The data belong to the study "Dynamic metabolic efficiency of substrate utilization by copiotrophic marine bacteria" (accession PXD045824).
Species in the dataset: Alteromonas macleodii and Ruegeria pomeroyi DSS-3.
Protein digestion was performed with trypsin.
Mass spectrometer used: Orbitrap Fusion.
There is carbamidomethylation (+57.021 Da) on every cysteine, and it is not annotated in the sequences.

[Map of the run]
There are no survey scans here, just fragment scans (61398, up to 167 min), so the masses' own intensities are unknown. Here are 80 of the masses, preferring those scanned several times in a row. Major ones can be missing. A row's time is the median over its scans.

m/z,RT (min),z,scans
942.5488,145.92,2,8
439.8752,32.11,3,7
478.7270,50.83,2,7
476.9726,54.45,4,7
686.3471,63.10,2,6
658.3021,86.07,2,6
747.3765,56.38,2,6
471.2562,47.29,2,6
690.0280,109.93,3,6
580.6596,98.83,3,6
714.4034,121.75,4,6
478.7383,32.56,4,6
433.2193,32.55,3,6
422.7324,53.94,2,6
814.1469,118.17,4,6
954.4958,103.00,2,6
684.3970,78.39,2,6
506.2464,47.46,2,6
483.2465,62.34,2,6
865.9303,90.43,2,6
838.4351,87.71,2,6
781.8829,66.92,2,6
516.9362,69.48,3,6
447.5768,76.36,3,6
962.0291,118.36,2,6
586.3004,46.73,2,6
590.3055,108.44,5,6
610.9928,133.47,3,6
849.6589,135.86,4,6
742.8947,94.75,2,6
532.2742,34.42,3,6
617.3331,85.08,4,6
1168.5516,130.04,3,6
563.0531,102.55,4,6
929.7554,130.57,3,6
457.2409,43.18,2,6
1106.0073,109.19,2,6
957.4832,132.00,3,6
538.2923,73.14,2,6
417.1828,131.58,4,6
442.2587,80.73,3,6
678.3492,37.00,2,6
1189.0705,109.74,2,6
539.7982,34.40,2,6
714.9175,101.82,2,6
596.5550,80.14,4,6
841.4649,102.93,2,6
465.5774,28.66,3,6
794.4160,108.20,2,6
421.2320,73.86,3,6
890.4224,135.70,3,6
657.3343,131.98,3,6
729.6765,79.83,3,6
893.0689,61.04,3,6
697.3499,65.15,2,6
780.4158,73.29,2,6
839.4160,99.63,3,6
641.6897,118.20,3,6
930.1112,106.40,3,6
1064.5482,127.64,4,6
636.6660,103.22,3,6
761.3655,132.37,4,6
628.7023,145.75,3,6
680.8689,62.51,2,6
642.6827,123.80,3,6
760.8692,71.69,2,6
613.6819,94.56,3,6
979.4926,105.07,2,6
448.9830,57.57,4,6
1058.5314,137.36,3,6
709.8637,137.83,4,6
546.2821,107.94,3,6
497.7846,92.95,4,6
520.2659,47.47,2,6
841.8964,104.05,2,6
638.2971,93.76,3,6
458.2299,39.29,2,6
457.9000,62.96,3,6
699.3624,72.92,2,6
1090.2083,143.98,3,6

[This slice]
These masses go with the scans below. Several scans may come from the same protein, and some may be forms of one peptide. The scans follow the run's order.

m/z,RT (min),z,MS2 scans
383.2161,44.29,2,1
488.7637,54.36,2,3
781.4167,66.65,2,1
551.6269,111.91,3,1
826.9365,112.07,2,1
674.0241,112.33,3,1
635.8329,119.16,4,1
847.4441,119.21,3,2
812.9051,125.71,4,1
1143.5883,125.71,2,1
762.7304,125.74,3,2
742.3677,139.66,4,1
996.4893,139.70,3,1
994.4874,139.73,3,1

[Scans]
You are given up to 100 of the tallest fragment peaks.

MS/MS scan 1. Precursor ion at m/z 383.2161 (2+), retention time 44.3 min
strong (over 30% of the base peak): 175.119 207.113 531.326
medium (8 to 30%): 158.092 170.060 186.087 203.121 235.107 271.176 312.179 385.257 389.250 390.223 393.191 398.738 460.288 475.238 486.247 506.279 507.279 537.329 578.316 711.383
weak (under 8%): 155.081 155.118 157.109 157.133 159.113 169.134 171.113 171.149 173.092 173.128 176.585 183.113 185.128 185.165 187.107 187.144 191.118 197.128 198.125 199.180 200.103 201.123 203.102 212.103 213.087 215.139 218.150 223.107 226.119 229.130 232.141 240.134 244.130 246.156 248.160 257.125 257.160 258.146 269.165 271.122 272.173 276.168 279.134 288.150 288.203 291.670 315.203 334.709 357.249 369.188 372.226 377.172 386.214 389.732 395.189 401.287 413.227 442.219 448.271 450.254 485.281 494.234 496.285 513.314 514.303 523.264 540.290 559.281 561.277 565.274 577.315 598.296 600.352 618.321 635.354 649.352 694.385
Interpretation: AYAATLR, 99%
Source protein: Glutathione hydrolase proenzyme (ggt, Q5LVR7)
Peak annotations: {"y5+": 531.326, "a2+": 207.113, "y1+": 175.119, "y4+": 460.288, "b2+": 235.107, "y1-NH3+": 158.092, "y3+": 389.250, "y2-NH3+": 271.176, "y2+": 288.203, "internal-AAT-H2O": 226.119, "internal-TL": 215.139, "internal-AAT": 244.130, "y5-H2O+": 513.314, "internal-AT-H2O": 155.081, "y6+": 694.385, "internal-TL-CO": 187.144, "y5-NH3+": 514.303, "y1-H2O+": 157.109, "internal-AT": 173.092, "internal-TL-H2O": 197.128, "y5-H2O++": 257.160, "y3-NH3+": 372.226}

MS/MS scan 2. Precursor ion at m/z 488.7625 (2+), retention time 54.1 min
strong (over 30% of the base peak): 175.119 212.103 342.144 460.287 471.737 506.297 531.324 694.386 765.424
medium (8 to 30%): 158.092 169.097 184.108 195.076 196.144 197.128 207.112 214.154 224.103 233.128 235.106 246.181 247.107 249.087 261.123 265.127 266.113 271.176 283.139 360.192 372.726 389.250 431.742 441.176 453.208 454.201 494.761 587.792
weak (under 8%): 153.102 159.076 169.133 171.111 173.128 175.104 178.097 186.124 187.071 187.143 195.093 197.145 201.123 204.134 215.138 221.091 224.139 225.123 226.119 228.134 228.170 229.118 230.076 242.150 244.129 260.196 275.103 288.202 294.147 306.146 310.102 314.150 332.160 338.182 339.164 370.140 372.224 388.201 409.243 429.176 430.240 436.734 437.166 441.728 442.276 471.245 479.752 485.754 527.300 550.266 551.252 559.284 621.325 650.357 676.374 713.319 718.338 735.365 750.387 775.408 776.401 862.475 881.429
Compared with scan 1, the neutral mass is about 211.09 Da heavier. Recurring here: that scan's y1+, y2+, y3+, y4+, y5+ and y6+.
Interpretation: NPAYAATLR, 99%
Source protein: Glutathione hydrolase proenzyme (ggt, Q5LVR7)
Peak annotations: {"y6+": 694.386, "y5+": 531.324, "y4+": 460.287, "y7+": 765.424, "b2+": 212.103, "y1+": 175.119, "internal-TL-H2O": 197.128, "b3-NH3+": 266.113, "b2-NH3+": 195.076, "b3+": 283.139, "internal-PA": 169.097, "y3+": 389.250, "internal-AY-CO": 207.112, "b3-H2O+": 265.127, "a2+": 184.108, "y8++": 431.742, "internal-AY": 235.106, "y1-NH3+": 158.092, "y2-NH3+": 271.176, "internal-TL": 215.138, "y2+": 288.202, "internal-PAY": 332.160, "y3-NH3+": 372.224, "internal-TL-CO": 187.143, "internal-AAT": 244.129, "y8+": 862.475, "y4-H2O+": 442.276, "internal-AAT-H2O": 226.119, "b4-NH3+": 429.176, "internal-AYA": 306.146, "y6-H2O+": 676.374}

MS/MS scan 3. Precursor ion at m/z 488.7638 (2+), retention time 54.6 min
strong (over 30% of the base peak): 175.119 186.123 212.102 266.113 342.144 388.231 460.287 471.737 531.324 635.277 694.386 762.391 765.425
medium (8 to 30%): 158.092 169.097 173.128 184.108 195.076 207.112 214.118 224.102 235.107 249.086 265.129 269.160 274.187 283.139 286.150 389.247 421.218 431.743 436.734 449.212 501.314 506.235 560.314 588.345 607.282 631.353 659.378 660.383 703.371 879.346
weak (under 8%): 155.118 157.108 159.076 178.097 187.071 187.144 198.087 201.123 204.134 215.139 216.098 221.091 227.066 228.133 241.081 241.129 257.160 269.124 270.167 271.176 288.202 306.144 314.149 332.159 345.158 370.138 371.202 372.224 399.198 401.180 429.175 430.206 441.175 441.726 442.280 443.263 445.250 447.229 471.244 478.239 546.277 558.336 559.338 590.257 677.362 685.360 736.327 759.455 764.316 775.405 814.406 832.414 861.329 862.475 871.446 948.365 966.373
The same precursor as scan 2. The peaks in common include scan 2's y2+, y3+, y4+, y5+, y6+, y7+, y8+ and y8++.
Interpretation: NPAYAATLR, 99%
Source protein: Glutathione hydrolase proenzyme (ggt, Q5LVR7)
Peak annotations: {"y6+": 694.386, "y5+": 531.324, "y4+": 460.287, "y7+": 765.425, "y1+": 175.119, "b2+": 212.102, "b3-NH3+": 266.113, "b2-NH3+": 195.076, "b3+": 283.139, "y3+": 389.247, "b3-H2O+": 265.129, "y8++": 431.743, "y1-NH3+": 158.092, "a2+": 184.108, "y2-NH3+": 271.176, "y2+": 288.202, "y3-NH3+": 372.224, "internal-PAY": 332.159, "y5-H2O++": 257.160, "y6-NH3+": 677.362, "y4-NH3+": 443.263, "y1-H2O+": 157.108, "internal-AYA": 306.144, "b4-NH3+": 429.175, "y8+": 862.475, "y4-H2O+": 442.280}
Likely also present: GGTVTLNGVR (2+), giving b3+ 216.098, y2+ 274.187, y4+ 445.250, y5+ 558.336, y6+ 659.378

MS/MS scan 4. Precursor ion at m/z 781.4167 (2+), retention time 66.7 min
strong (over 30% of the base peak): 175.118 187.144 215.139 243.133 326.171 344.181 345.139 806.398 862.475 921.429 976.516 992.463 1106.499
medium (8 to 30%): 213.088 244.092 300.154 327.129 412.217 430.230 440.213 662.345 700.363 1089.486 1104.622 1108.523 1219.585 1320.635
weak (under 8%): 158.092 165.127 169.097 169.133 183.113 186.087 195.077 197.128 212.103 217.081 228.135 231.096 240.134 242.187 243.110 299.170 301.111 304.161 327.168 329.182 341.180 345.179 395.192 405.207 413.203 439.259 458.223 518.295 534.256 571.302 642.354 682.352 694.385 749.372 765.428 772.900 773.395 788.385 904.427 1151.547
Against scan 3, the neutral mass is about 585.31 Da heavier. The peaks in common include scan 3's y1+, y6+, y7+ and y8+.
Interpretation: AGDTLKNPAYAATLR, 99%
Source protein: Glutathione hydrolase proenzyme (ggt, Q5LVR7)
Peak annotations: {"y8+": 862.475, "y9+": 976.516, "b4+": 345.139, "y1+": 175.118, "b3+": 244.092, "b5-H2O+": 440.213, "b4-H2O+": 327.129, "b7+": 700.363, "a5+": 430.230, "b5+": 458.223, "precursor-NH3++": 772.900, "b7-H2O+": 682.352, "y6+": 694.385, "y7+": 765.428, "y1-NH3+": 158.092}
Likely also present: IETLNADGSGSLTER (2+), giving b2+ 243.133, y2+ 304.161, b3+ 344.181, y3+ 405.207, b5+ 571.302, y6+ 662.345, y7+ 749.372, y8+ 806.398, y9+ 921.429, y10+ 992.463, y11+ 1106.499, y12+ 1219.585, y13+ 1320.635

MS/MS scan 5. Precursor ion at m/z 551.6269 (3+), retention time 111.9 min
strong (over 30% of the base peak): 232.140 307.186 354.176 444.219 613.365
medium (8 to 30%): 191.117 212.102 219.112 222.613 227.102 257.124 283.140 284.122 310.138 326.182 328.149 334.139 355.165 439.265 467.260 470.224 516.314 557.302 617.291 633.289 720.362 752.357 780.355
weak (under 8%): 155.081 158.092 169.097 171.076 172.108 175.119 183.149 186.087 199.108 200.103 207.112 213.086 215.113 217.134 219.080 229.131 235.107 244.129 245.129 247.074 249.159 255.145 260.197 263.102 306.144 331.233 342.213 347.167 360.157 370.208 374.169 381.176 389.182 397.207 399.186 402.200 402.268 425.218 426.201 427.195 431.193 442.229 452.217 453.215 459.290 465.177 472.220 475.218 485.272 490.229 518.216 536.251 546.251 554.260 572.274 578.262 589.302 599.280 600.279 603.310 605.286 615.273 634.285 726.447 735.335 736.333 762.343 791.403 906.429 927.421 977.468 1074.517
Interpretation: FPETAAYFLPGGAAIK, 99%
Source protein: Glutathione hydrolase proenzyme (ggt, Q5LVR7)
Peak annotations: {"y7+": 613.365, "internal-PGGAA": 354.176, "y7++": 307.186, "internal-PGGA": 283.140, "y6+": 516.314, "internal-PGGAAI": 467.260, "b7+": 780.355, "b6+": 617.291, "internal-PET": 328.149, "internal-PET-H2O": 310.138, "internal-PGG": 212.102, "internal-GGAA": 257.124, "internal-PETAA": 470.224, "a7+": 752.357, "internal-PETAAY": 633.289, "b7-H2O+": 762.343, "internal-PETA": 399.186, "b2+": 245.129, "y3+": 331.233, "a2+": 217.134, "y5+": 459.290, "b8+": 927.421, "y2+": 260.197, "b3+": 374.169, "y8+": 726.447, "internal-AAY": 306.144, "internal-AAYF": 453.215, "internal-GGA": 186.087, "internal-TAA": 244.129, "b6-H2O+": 599.280, "internal-GAA": 200.103, "b5+": 546.251, "y4+": 402.268, "b4+": 475.218}
Likely also present: AFDMLPADAYLPDGR (3+), giving y1+ 175.119, b2+ 219.112, y2+ 232.140, b3+ 334.139, y3+ 347.167, y4+ 444.219, b4+ 465.177, y5+ 557.302, b5+ 578.262, y6+ 720.362, y7+ 791.403, y8+ 906.429, y9+ 977.468, y10+ 1074.517

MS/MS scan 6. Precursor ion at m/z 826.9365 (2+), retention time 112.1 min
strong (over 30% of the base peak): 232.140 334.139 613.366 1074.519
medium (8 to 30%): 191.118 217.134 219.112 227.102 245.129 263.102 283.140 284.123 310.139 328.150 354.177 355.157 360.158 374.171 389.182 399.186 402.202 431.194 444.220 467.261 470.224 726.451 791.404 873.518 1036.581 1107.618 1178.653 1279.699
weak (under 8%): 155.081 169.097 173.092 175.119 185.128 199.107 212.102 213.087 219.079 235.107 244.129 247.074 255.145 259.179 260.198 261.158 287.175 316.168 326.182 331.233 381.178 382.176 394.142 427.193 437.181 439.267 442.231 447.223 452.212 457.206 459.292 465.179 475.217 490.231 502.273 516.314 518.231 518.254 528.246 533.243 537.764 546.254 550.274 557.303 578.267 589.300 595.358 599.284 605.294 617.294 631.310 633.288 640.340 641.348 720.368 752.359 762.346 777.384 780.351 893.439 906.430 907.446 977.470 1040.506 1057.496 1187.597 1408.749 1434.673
The same neutral mass as scan 5, at another charge and at about the same time. Recurring here: that scan's b6+, b7+, y2+, y3+, y5+, y6+, y7+ and y8+.
Interpretation: FPETAAYFLPGGAAIK, 99%
Source protein: Glutathione hydrolase proenzyme (ggt, Q5LVR7)
Peak annotations: {"y7+": 613.366, "internal-PGGAA": 354.177, "y10+": 1036.581, "y9+": 873.518, "b2+": 245.129, "y11+": 1107.618, "a2+": 217.134, "internal-PET": 328.150, "internal-PGGAAI": 467.261, "y8+": 726.451, "internal-PET-H2O": 310.139, "internal-PGGA": 283.140, "y12+": 1178.653, "internal-PETAA": 470.224, "b3+": 374.171, "y13+": 1279.699, "internal-PETA": 399.186, "y14+": 1408.749, "internal-PGG": 212.102, "a4+": 447.223, "b6+": 617.294, "internal-PETAAY": 633.288, "internal-AYF": 382.176, "y3+": 331.233, "b4+": 475.217, "internal-TAA": 244.129, "y2+": 260.198, "b7+": 780.351, "b4-H2O+": 457.206, "a6+": 589.300, "b9+": 1040.506, "b5+": 546.254, "y6+": 516.314, "b7-H2O+": 762.346, "b5-H2O+": 528.246, "y5+": 459.292, "a7+": 752.359, "b6-H2O+": 599.284}
Likely also present: AFDMLPADAYLPDGR (2+), giving y1+ 175.119, b2+ 219.112, y2+ 232.140, b3+ 334.139, y4+ 444.220, b4+ 465.179, y5+ 557.303, b5+ 578.267, y6+ 720.368, y7+ 791.404, y8+ 906.430, y9+ 977.470, y10+ 1074.519, y11+ 1187.597

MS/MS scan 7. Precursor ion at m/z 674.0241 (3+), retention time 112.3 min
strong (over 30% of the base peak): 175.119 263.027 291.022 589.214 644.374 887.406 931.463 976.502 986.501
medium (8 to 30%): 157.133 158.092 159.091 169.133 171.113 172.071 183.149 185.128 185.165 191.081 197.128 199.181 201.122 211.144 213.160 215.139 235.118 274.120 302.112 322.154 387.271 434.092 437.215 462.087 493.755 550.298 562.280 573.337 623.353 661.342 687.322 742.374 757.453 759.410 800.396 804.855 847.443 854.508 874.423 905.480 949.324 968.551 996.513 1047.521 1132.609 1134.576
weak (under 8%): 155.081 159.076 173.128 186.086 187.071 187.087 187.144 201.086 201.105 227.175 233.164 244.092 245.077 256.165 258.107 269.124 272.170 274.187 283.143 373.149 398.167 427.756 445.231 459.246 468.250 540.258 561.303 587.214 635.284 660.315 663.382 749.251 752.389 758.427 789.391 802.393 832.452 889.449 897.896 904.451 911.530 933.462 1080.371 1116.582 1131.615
Interpretation: ALAAEGSAAFYGGPIAADIVR, 99%
Source protein: Glutathione hydrolase proenzyme (ggt, Q5LVR7)
Peak annotations: {"y1+": 175.119, "y6+": 644.374, "y10+": 968.551, "y8+": 854.508, "b2+": 185.128, "a2+": 157.133, "y5+": 573.337, "y7+": 757.453, "y11+ 13C": 1132.609, "y3+": 387.271, "y1-NH3+": 158.092, "b9+": 742.374, "b10+": 889.449, "b3+": 256.165, "y11+": 1131.615, "y9+": 911.530, "y8++": 427.756, "y2+": 274.187, "internal-AEG": 258.107}
Likely also present: DWAESVVANMAR (2+), giving b2+ 302.112, b3+ 373.149, y5+ 562.280, y6+ 661.342, y8+ 847.443, y10+ 1047.521

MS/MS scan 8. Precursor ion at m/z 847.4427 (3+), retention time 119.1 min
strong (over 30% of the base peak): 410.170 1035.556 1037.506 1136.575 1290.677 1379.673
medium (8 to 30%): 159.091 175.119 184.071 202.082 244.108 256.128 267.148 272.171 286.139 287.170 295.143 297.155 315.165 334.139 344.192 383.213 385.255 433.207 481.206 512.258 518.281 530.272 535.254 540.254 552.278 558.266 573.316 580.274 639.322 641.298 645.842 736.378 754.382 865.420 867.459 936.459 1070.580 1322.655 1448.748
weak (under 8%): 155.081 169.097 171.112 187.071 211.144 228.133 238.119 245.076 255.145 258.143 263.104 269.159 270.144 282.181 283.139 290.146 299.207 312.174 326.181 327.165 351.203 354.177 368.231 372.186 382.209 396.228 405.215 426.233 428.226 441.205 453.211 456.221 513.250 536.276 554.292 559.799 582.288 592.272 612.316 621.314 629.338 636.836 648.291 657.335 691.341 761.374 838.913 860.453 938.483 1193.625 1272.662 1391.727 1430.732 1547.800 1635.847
Interpretation: FFDAVVGGLSVGTPGTPALLEEAHR, 99%
Source protein: Glutathione hydrolase proenzyme (ggt, Q5LVR7)
Peak annotations: {"y12+": 1290.677, "y9+": 1035.556, "b3+": 410.170, "a2+": 267.148, "y14+": 1448.748, "y12++": 645.842, "b4+": 481.206, "y1+": 175.119, "internal-DAV": 286.139, "internal-FDA": 334.139, "y4+": 512.258, "y6+": 754.382, "y9++": 518.281, "b5+": 580.274, "internal-FDAV": 433.207, "b2+": 295.143, "internal-GTP": 256.128, "y7+": 867.459, "y5+": 641.298, "a5+": 552.278, "y3+": 383.213, "y2+": 312.174, "y11+": 1193.625, "internal-PAL": 282.181, "y12-H2O++": 636.836, "internal-GGL": 228.133, "y13+": 1391.727, "internal-TPA": 270.144, "y14-H2O+": 1430.732, "internal-GTP-H2O": 238.119, "internal-GTPA": 327.165, "y10-H2O++": 559.799, "y15+": 1547.800, "y12-H2O+": 1272.662, "internal-GLS": 258.143, "a4+": 453.211}
Likely also present: GSGLGWVTAEYGMLPR (2+), giving b3+ 202.082, y2+ 272.171, b4+ 315.165, b5+ 372.186, y3+ 385.255, b6+ 558.266, y5+ 573.316, b7+ 657.335, y6+ 736.378, y7+ 865.420, y8+ 936.459, y9+ 1037.506, y10+ 1136.575, y11+ 1322.655, y12+ 1379.673

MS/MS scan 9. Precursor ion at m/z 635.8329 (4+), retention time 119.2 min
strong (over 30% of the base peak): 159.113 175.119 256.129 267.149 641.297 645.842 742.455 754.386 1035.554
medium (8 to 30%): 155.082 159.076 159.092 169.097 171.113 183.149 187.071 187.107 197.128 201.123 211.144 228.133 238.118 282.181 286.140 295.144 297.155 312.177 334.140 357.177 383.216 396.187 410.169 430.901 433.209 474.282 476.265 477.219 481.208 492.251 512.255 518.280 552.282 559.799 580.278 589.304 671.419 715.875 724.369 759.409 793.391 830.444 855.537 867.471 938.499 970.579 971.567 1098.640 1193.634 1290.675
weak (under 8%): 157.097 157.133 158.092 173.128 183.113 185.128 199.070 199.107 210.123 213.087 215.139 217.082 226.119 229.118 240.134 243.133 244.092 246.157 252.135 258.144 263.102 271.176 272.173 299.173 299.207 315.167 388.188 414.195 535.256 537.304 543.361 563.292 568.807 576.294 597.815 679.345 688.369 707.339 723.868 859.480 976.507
The same neutral mass as scan 8, at another charge and at about the same time. Shared peaks include scan 8's y5+, y6+, y7+, y9+, y9++, y11+, y12+ and y12++.
Interpretation: FFDAVVGGLSVGTPGTPALLEEAHR, 99%
Source protein: Glutathione hydrolase proenzyme (ggt, Q5LVR7)
Peak annotations: {"y9+": 1035.554, "y12++": 645.842, "y1+": 175.119, "a2+": 267.149, "internal-SV-CO": 159.113, "y5+": 641.297, "internal-GTP": 256.129, "y6+": 754.386, "b3+": 410.169, "y9++": 518.280, "y14-H2O++": 715.875, "internal-PG": 155.082, "y7+": 867.471, "y4+": 512.255, "y12+": 1290.675, "internal-DAV": 286.140, "b5+": 580.278, "y8+": 938.499, "internal-PA": 169.097, "b2+": 295.144, "internal-LS": 201.123, "b4+": 481.208, "internal-SV": 187.107, "y3+": 383.216, "internal-FDAV": 433.209, "y2+": 312.177, "internal-DA": 187.071, "a5+": 552.282, "y11+": 1193.634, "y10-H2O++": 559.799, "internal-GTP-H2O": 238.118, "internal-GT": 159.076, "b8+": 793.391, "internal-PAL": 282.181, "y12+++": 430.901, "internal-FDA": 334.140, "internal-TPGT": 357.177, "internal-GLS-H2O": 240.134, "y10++": 568.807, "y6+++": 252.135, "internal-LE-CO": 215.139, "internal-LS-H2O": 183.113, "internal-FD": 263.102, "internal-AL-CO": 157.133, "internal-GLS": 258.144, "internal-AL": 185.128, "internal-VG": 157.097, "internal-PGTPAL": 537.304, "b6+": 679.345, "internal-TP": 199.107, "y1-NH3+": 158.092, "internal-LS-CO": 173.128, "internal-LE": 243.133, "internal-GGLS": 315.167}
Likely also present: GIGADLAQALLAR (2+), giving b2+ 171.113, b3+ 228.133, y2+ 246.157, b4+ 299.173, b5+ 414.195, y5+ 543.361, y6+ 671.419, y7+ 742.455, y8+ 855.537

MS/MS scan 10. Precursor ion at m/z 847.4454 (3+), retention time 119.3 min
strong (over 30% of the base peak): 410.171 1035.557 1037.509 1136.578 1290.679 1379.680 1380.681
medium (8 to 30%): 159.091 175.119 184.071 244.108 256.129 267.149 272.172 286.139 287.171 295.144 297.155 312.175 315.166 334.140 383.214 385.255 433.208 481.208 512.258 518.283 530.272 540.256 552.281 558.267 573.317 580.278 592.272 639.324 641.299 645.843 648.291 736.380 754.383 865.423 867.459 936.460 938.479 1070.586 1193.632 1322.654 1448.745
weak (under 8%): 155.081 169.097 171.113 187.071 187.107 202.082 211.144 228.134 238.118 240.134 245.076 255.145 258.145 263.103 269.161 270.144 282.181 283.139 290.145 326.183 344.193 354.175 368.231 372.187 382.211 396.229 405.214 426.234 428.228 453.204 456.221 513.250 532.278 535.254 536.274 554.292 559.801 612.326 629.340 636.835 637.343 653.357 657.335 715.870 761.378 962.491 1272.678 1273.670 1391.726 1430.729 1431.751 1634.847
Same precursor as scan 8 and at about the same time. Shared peaks include that scan's y6+, y9+, y9++, y11+, y12+, y12++, y13+ and y14+.
Interpretation: FFDAVVGGLSVGTPGTPALLEEAHR, 99%
Source protein: Glutathione hydrolase proenzyme (ggt, Q5LVR7)
Peak annotations: {"y12+": 1290.679, "y9+": 1035.557, "b3+": 410.171, "y14+": 1448.745, "a2+": 267.149, "b4+": 481.208, "y12++": 645.843, "y1+": 175.119, "internal-FDA": 334.140, "y6+": 754.383, "y4+": 512.258, "internal-FDAV": 433.208, "internal-DAV": 286.139, "y9++": 518.283, "b5+": 580.278, "internal-GTP": 256.129, "y5+": 641.299, "b2+": 295.144, "a5+": 552.281, "y3+": 383.214, "y2+": 312.175, "y11+": 1193.632, "internal-GGL": 228.134, "internal-PAL": 282.181, "y13+": 1391.726, "y14-H2O+": 1430.729, "y12-H2O++": 636.835, "internal-GTP-H2O": 238.118, "internal-GLS": 258.145, "y10-H2O++": 559.801, "y12-H2O+ 13C": 1273.670, "internal-TPA": 270.144, "y12-H2O+": 1272.678, "y16+": 1634.847, "internal-GLS-H2O": 240.134, "y14-H2O++": 715.870}
Likely also present: GSGLGWVTAEYGMLPR (2+), giving b3+ 202.082, y2+ 272.172, b4+ 315.166, b5+ 372.187, y3+ 385.255, b6+ 558.267, y5+ 573.317, b7+ 657.335, y6+ 736.380, y7+ 865.423, y8+ 936.460, y9+ 1037.509, y10+ 1136.578, y11+ 1322.654, y12+ 1379.680

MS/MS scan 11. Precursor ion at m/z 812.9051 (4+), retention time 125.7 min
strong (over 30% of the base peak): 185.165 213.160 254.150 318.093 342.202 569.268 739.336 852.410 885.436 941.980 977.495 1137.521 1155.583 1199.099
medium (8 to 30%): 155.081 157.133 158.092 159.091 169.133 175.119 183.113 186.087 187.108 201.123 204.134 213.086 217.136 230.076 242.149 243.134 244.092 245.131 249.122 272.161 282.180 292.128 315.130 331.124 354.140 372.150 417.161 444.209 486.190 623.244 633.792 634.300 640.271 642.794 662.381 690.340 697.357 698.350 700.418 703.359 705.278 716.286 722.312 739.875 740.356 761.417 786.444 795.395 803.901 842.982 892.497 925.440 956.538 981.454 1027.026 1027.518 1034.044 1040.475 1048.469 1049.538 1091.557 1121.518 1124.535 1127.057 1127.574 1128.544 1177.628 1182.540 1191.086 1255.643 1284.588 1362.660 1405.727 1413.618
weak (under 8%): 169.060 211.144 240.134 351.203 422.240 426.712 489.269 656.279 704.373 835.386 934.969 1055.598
Interpretation: NAEGNPGVLSGADLALYQVIEREPVCASYR, 99%
Source protein: Glutathione hydrolase proenzyme (ggt, Q5LVR7)
Peak annotations: {"internal-VIE": 342.202, "y14++": 885.436, "y9++": 569.268, "y16++": 977.495, "y15++": 941.980, "b8+": 739.336, "internal-PGV": 254.150, "b23++": 1199.099, "y20++": 1155.583, "b9+": 852.410, "y18++": 1091.557, "y13++": 803.901, "y17++": 1034.044, "b2+": 186.087, "y1+": 175.119, "y12++": 739.875, "y11++": 690.340, "b8-NH3+": 722.312, "y22++": 1255.643, "b5+": 486.190, "b13+": 1182.540, "internal-GAD": 244.092, "a2+": 158.092, "b3+": 315.130, "b7+": 640.271, "b7-NH3+": 623.244, "y19++": 1127.057, "internal-SGAD": 331.124, "y10++": 633.792, "y13-NH3++": 795.395, "y8+": 981.454, "y11-NH3+": 1362.660, "b4+": 372.150, "b4-H2O+": 354.140, "y5+": 656.279, "y7++": 426.712, "b9-NH3+": 835.386, "b2-NH3+": 169.060}

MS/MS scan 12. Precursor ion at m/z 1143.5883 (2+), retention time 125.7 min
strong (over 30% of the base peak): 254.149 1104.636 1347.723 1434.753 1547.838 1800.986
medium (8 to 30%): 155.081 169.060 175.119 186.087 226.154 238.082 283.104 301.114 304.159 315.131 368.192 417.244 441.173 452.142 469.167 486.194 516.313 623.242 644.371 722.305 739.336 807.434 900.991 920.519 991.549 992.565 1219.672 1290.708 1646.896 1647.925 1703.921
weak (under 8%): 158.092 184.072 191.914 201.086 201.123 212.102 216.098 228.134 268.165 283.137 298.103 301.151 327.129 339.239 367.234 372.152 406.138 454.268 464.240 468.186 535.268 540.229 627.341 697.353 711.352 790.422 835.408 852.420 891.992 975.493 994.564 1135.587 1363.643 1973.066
Against scan 11, this peptide measures about 962.43 Da lighter. The peaks in common include that scan's b2+, b3+, b4+, b5+, b8+, b9+ and y1+.
Interpretation: NAEGNPGVLSGADLALYQVIER, 99%
Source protein: Glutathione hydrolase proenzyme (ggt, Q5LVR7)
Peak annotations: {"y14+": 1547.838, "y13+": 1434.753, "y17+": 1800.986, "y12+": 1347.723, "y9+": 1104.636, "internal-PGV": 254.149, "y17++": 900.991, "y6+": 807.434, "y8+": 991.549, "b2+": 186.087, "y10+": 1219.672, "b8+": 739.336, "b8-NH3+": 722.305, "y16+": 1703.921, "y1+": 175.119, "b5-NH3+": 469.167, "b3+": 315.131, "y7+": 920.519, "y5+": 644.371, "y11+": 1290.708, "internal-PG": 155.081, "y3+": 417.244, "internal-EGN": 301.114, "b7-NH3+": 623.242, "internal-EGN-H2O": 283.104, "internal-NPGV": 368.192, "b5+": 486.194, "y15+": 1646.896, "y4+": 516.313, "b2-NH3+": 169.060, "y2+": 304.159, "a2+": 158.092, "b4+": 372.152, "internal-PGVL": 367.234, "b5-H2O+": 468.186, "b9+": 852.420, "y17-H2O++": 891.992, "y5-NH3+": 627.341, "internal-PGVLS": 454.268, "internal-AE": 201.086, "internal-NP": 212.102, "b3-NH3+": 298.103, "internal-SGA": 216.098, "internal-QV": 228.134, "internal-LS": 201.123}

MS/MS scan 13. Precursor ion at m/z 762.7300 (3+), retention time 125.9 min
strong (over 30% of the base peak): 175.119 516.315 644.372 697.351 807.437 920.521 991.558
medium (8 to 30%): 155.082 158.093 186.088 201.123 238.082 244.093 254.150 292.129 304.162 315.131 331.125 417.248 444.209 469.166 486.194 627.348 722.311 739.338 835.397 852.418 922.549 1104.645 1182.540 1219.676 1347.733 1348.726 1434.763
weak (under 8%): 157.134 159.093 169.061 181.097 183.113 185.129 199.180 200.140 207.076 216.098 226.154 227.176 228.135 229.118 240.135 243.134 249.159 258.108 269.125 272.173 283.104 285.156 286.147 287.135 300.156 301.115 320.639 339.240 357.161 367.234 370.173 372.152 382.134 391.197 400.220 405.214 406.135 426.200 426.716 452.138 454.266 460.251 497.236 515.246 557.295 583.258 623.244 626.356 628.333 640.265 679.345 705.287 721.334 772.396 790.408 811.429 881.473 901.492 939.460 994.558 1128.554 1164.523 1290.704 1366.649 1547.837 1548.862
The same neutral mass as scan 12, in a different charge state and at about the same time. Shared peaks include that scan's y7+, y8+, y9+, y10+, y11+, y12+, y13+ and y14+.
Interpretation: NAEGNPGVLSGADLALYQVIER, 99%
Source protein: Glutathione hydrolase proenzyme (ggt, Q5LVR7)
Peak annotations: {"y6+": 807.437, "y7+": 920.521, "y8+": 991.558, "y5+": 644.372, "y1+": 175.119, "y4+": 516.315, "y3+": 417.248, "b8+": 739.338, "b13+": 1182.540, "b2+": 186.088, "y2+": 304.162, "b5+": 486.194, "internal-SGAD": 331.125, "internal-YQ": 292.129, "b8-NH3+": 722.311, "a2+": 158.093, "y13+": 1434.763, "b3+": 315.131, "internal-PGV": 254.150, "y10+": 1219.676, "b9+": 852.418, "y12+ 13C": 1348.726, "y9+": 1104.645, "internal-LS": 201.123, "y12+": 1347.733, "internal-PG": 155.082, "y5-NH3+": 627.348, "internal-GAD": 244.093, "b9-NH3+": 835.397, "b5-NH3+": 469.166, "b7-NH3+": 623.244, "b7+": 640.265, "internal-PGVL": 367.234, "internal-YQV": 391.197, "b15+": 1366.649, "internal-QV": 228.135, "internal-DL": 229.118, "b2-NH3+": 169.061, "internal-EGN-H2O": 283.104, "internal-SGA": 216.098, "internal-EGN": 301.115, "internal-LA": 185.129, "y14+": 1547.837, "internal-LA-CO": 157.134, "internal-LYQ": 405.214, "internal-GNP": 269.125, "y5-H2O+": 626.356, "internal-ADL": 300.156, "a3+": 287.135, "b10+": 939.460, "internal-LS-H2O": 183.113, "internal-QV-CO": 200.140, "internal-PGVLS": 454.266, "b4+": 372.152, "y6-NH3+": 790.408, "y11+": 1290.704, "internal-IE": 243.134, "b13-H2O+": 1164.523, "b8-H2O+": 721.334, "y3-NH3+": 400.220, "internal-AEG": 258.108}

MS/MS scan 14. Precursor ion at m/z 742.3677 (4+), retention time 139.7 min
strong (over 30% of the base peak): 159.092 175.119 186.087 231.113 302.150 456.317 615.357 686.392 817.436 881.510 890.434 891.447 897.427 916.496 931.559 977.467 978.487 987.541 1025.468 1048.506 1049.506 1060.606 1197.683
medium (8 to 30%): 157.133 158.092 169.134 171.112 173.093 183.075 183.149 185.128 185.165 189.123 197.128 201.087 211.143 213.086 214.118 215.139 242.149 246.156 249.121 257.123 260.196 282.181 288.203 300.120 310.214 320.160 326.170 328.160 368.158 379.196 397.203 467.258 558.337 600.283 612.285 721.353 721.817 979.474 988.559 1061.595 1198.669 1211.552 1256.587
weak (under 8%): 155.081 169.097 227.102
Interpretation: EAGQPVEAEN[Deamidated]WMVAAANPLAVMAGGNVLR, 45%; else EAGQPVEAENWMVAAAN[Deamidated]PLAVMAGGNVLR, 35%; else EAGQPVEAENWMVAAANPLAVMAGGNVLR as its M+1 isotope, 5%
Either deamidation, or the instrument picked a heavier isotope.
Source protein: Glutathione hydrolase proenzyme (ggt, Q5LVR7)
Peak annotations (top candidate): {"y6+": 615.357, "immonium W": 159.092, "y7+": 686.392, "y1+": 175.119, "y8+": 817.436, "y9+": 916.496, "y10+": 987.541, "internal-AGG": 186.087, "y12+": 1197.683, "internal-AGQ": 257.123, "internal-PLA": 282.181, "b4-H2O+": 368.158, "b2+": 201.087, "internal-PVE": 326.170, "y5+": 558.337, "internal-AAAN": 328.160, "internal-VAA": 242.149, "a2+": 173.093, "y2+": 288.203, "b2-H2O+": 183.075, "internal-AAA": 214.118, "y1-NH3+": 158.092}

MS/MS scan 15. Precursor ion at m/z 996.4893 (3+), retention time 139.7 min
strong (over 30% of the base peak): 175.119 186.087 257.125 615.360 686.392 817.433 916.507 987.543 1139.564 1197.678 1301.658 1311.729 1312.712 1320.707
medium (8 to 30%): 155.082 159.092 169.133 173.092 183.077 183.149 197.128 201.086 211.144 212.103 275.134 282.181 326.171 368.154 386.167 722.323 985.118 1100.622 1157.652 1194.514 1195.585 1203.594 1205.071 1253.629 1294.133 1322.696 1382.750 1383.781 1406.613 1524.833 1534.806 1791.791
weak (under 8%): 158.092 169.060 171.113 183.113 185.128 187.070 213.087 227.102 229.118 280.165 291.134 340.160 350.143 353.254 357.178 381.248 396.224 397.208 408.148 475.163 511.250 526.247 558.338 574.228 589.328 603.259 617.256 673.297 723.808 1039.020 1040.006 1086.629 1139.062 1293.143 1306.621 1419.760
Interpretation: EAGQPVEAENWMVAAANPLAVMAGGNVLR with a sodium ion in place of a proton (+21.982 Da); the site is not settled, 90%
Source protein: Glutathione hydrolase proenzyme (ggt, Q5LVR7)
Peak annotations: {"y25++": 1301.658, "y12+": 1197.678, "y10+": 987.543, "internal-GQ": 186.087, "y8+": 817.433, "internal-AGQ": 257.125, "y9+": 916.507, "y1+": 175.119, "y6+": 615.360, "y7+": 686.392, "y13+": 1311.729, "internal-PLA": 282.181, "internal-PL": 211.144, "y23++": 1203.594, "b4-H2O+": 368.154, "immonium W": 159.092, "b4+": 386.167, "b2-H2O+": 183.077, "internal-PL-CO": 183.149, "internal-PV-CO": 169.133, "internal-PV": 197.128, "internal-NP": 212.103, "y14+": 1382.750, "internal-PVE": 326.171, "y16+": 1524.833, "a2+": 173.092, "y11+": 1100.622, "b2+": 201.086, "y22++": 1139.062, "y25-NH3++": 1293.143, "internal-PLAV": 381.248, "y5+": 558.338, "internal-ANPL": 396.224, "internal-VA": 171.113, "internal-PVEA": 397.208, "internal-VE": 229.118, "y1-NH3+": 158.092, "internal-LA": 185.128}

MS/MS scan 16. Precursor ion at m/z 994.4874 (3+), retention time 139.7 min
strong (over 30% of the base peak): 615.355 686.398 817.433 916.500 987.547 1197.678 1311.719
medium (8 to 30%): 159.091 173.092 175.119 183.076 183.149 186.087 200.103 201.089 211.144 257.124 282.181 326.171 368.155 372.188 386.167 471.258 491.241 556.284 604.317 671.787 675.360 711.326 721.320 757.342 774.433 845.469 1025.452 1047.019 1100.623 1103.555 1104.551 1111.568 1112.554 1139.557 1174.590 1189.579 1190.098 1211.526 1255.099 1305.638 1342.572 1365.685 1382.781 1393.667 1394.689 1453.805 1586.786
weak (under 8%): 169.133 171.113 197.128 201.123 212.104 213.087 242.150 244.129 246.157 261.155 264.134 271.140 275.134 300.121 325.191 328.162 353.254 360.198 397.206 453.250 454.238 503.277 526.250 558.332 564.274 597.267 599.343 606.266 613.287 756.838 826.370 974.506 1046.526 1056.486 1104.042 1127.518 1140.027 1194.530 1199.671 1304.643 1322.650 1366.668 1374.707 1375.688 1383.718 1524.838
Against scan 15, the neutral mass is about 6.01 Da lighter. Shared peaks include that scan's y8+, y9+, y10+, y11+, y12+, y13+, y14+ and y16+.
Interpretation: EAGQPVEAENWM[Oxidation]VAAANPLAVMAGGNVLR, 99%
Source protein: Glutathione hydrolase proenzyme (ggt, Q5LVR7)
Peak annotations: {"y12+": 1197.678, "y8+": 817.433, "y7+": 686.398, "y9+": 916.500, "y13+": 1311.719, "y6+": 615.355, "y10+": 987.547, "a2+": 173.092, "internal-GQ": 186.087, "immonium W": 159.091, "y1+": 175.119, "internal-AGQ": 257.124, "b11+": 1211.526, "internal-PL-CO": 183.149, "b4+": 386.167, "b4-H2O+": 368.155, "internal-PLA": 282.181, "y11+": 1100.623, "internal-PVE": 326.171, "internal-PL": 211.144, "b10+": 1025.452, "y15+": 1453.805, "y14+": 1382.781, "b2-H2O+": 183.076, "b7+": 711.326, "b2+": 201.089, "y16+": 1524.838, "b11-NH3+": 1194.530, "internal-PV-CO": 169.133, "internal-VA": 171.113, "internal-GNV": 271.140, "internal-AAAN": 328.162, "y12++": 599.343, "b6-H2O+": 564.274, "internal-VAA": 242.150, "internal-NP": 212.104, "internal-PVEA": 397.206, "y5+": 558.332, "internal-PV": 197.128, "internal-PVEAE": 526.250}

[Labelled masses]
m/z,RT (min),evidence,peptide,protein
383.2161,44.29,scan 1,AYAATLR,ggt
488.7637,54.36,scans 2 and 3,NPAYAATLR,ggt
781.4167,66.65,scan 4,AGDTLKNPAYAATLR,ggt
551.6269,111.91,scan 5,FPETAAYFLPGGAAIK,ggt
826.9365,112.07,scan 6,FPETAAYFLPGGAAIK,ggt
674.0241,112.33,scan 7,ALAAEGSAAFYGGPIAADIVR,ggt
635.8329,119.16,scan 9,FFDAVVGGLSVGTPGTPALLEEAHR,ggt
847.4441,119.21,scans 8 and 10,FFDAVVGGLSVGTPGTPALLEEAHR,ggt
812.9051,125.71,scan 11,NAEGNPGVLSGADLALYQVIEREPVCASYR,ggt
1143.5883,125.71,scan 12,NAEGNPGVLSGADLALYQVIER,ggt
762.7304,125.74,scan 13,NAEGNPGVLSGADLALYQVIER,ggt
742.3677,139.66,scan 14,EAGQPVEAEN[Deamidated]WMVAAANPLAVMAGGNVLR (uncertain),ggt
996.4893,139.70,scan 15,"EAGQPVEAENWMVAAANPLAVMAGGNVLR and a sodium ion in place of a proton (+21.982 Da), position not fixed by the fragments",ggt
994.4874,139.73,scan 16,EAGQPVEAENWM[Oxidation]VAAANPLAVMAGGNVLR,ggt

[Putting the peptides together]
- Scans 1, 2, 3, 4, 5, 6, 7, 8, 9, 10, 11, 12, 13, 14, 15 and 16: 9 peptides of Glutathione hydrolase proenzyme (ggt, Q5LVR7). These scans cover residues 54-82, 152-176, 218-269 and 273-302 of its 597 residues.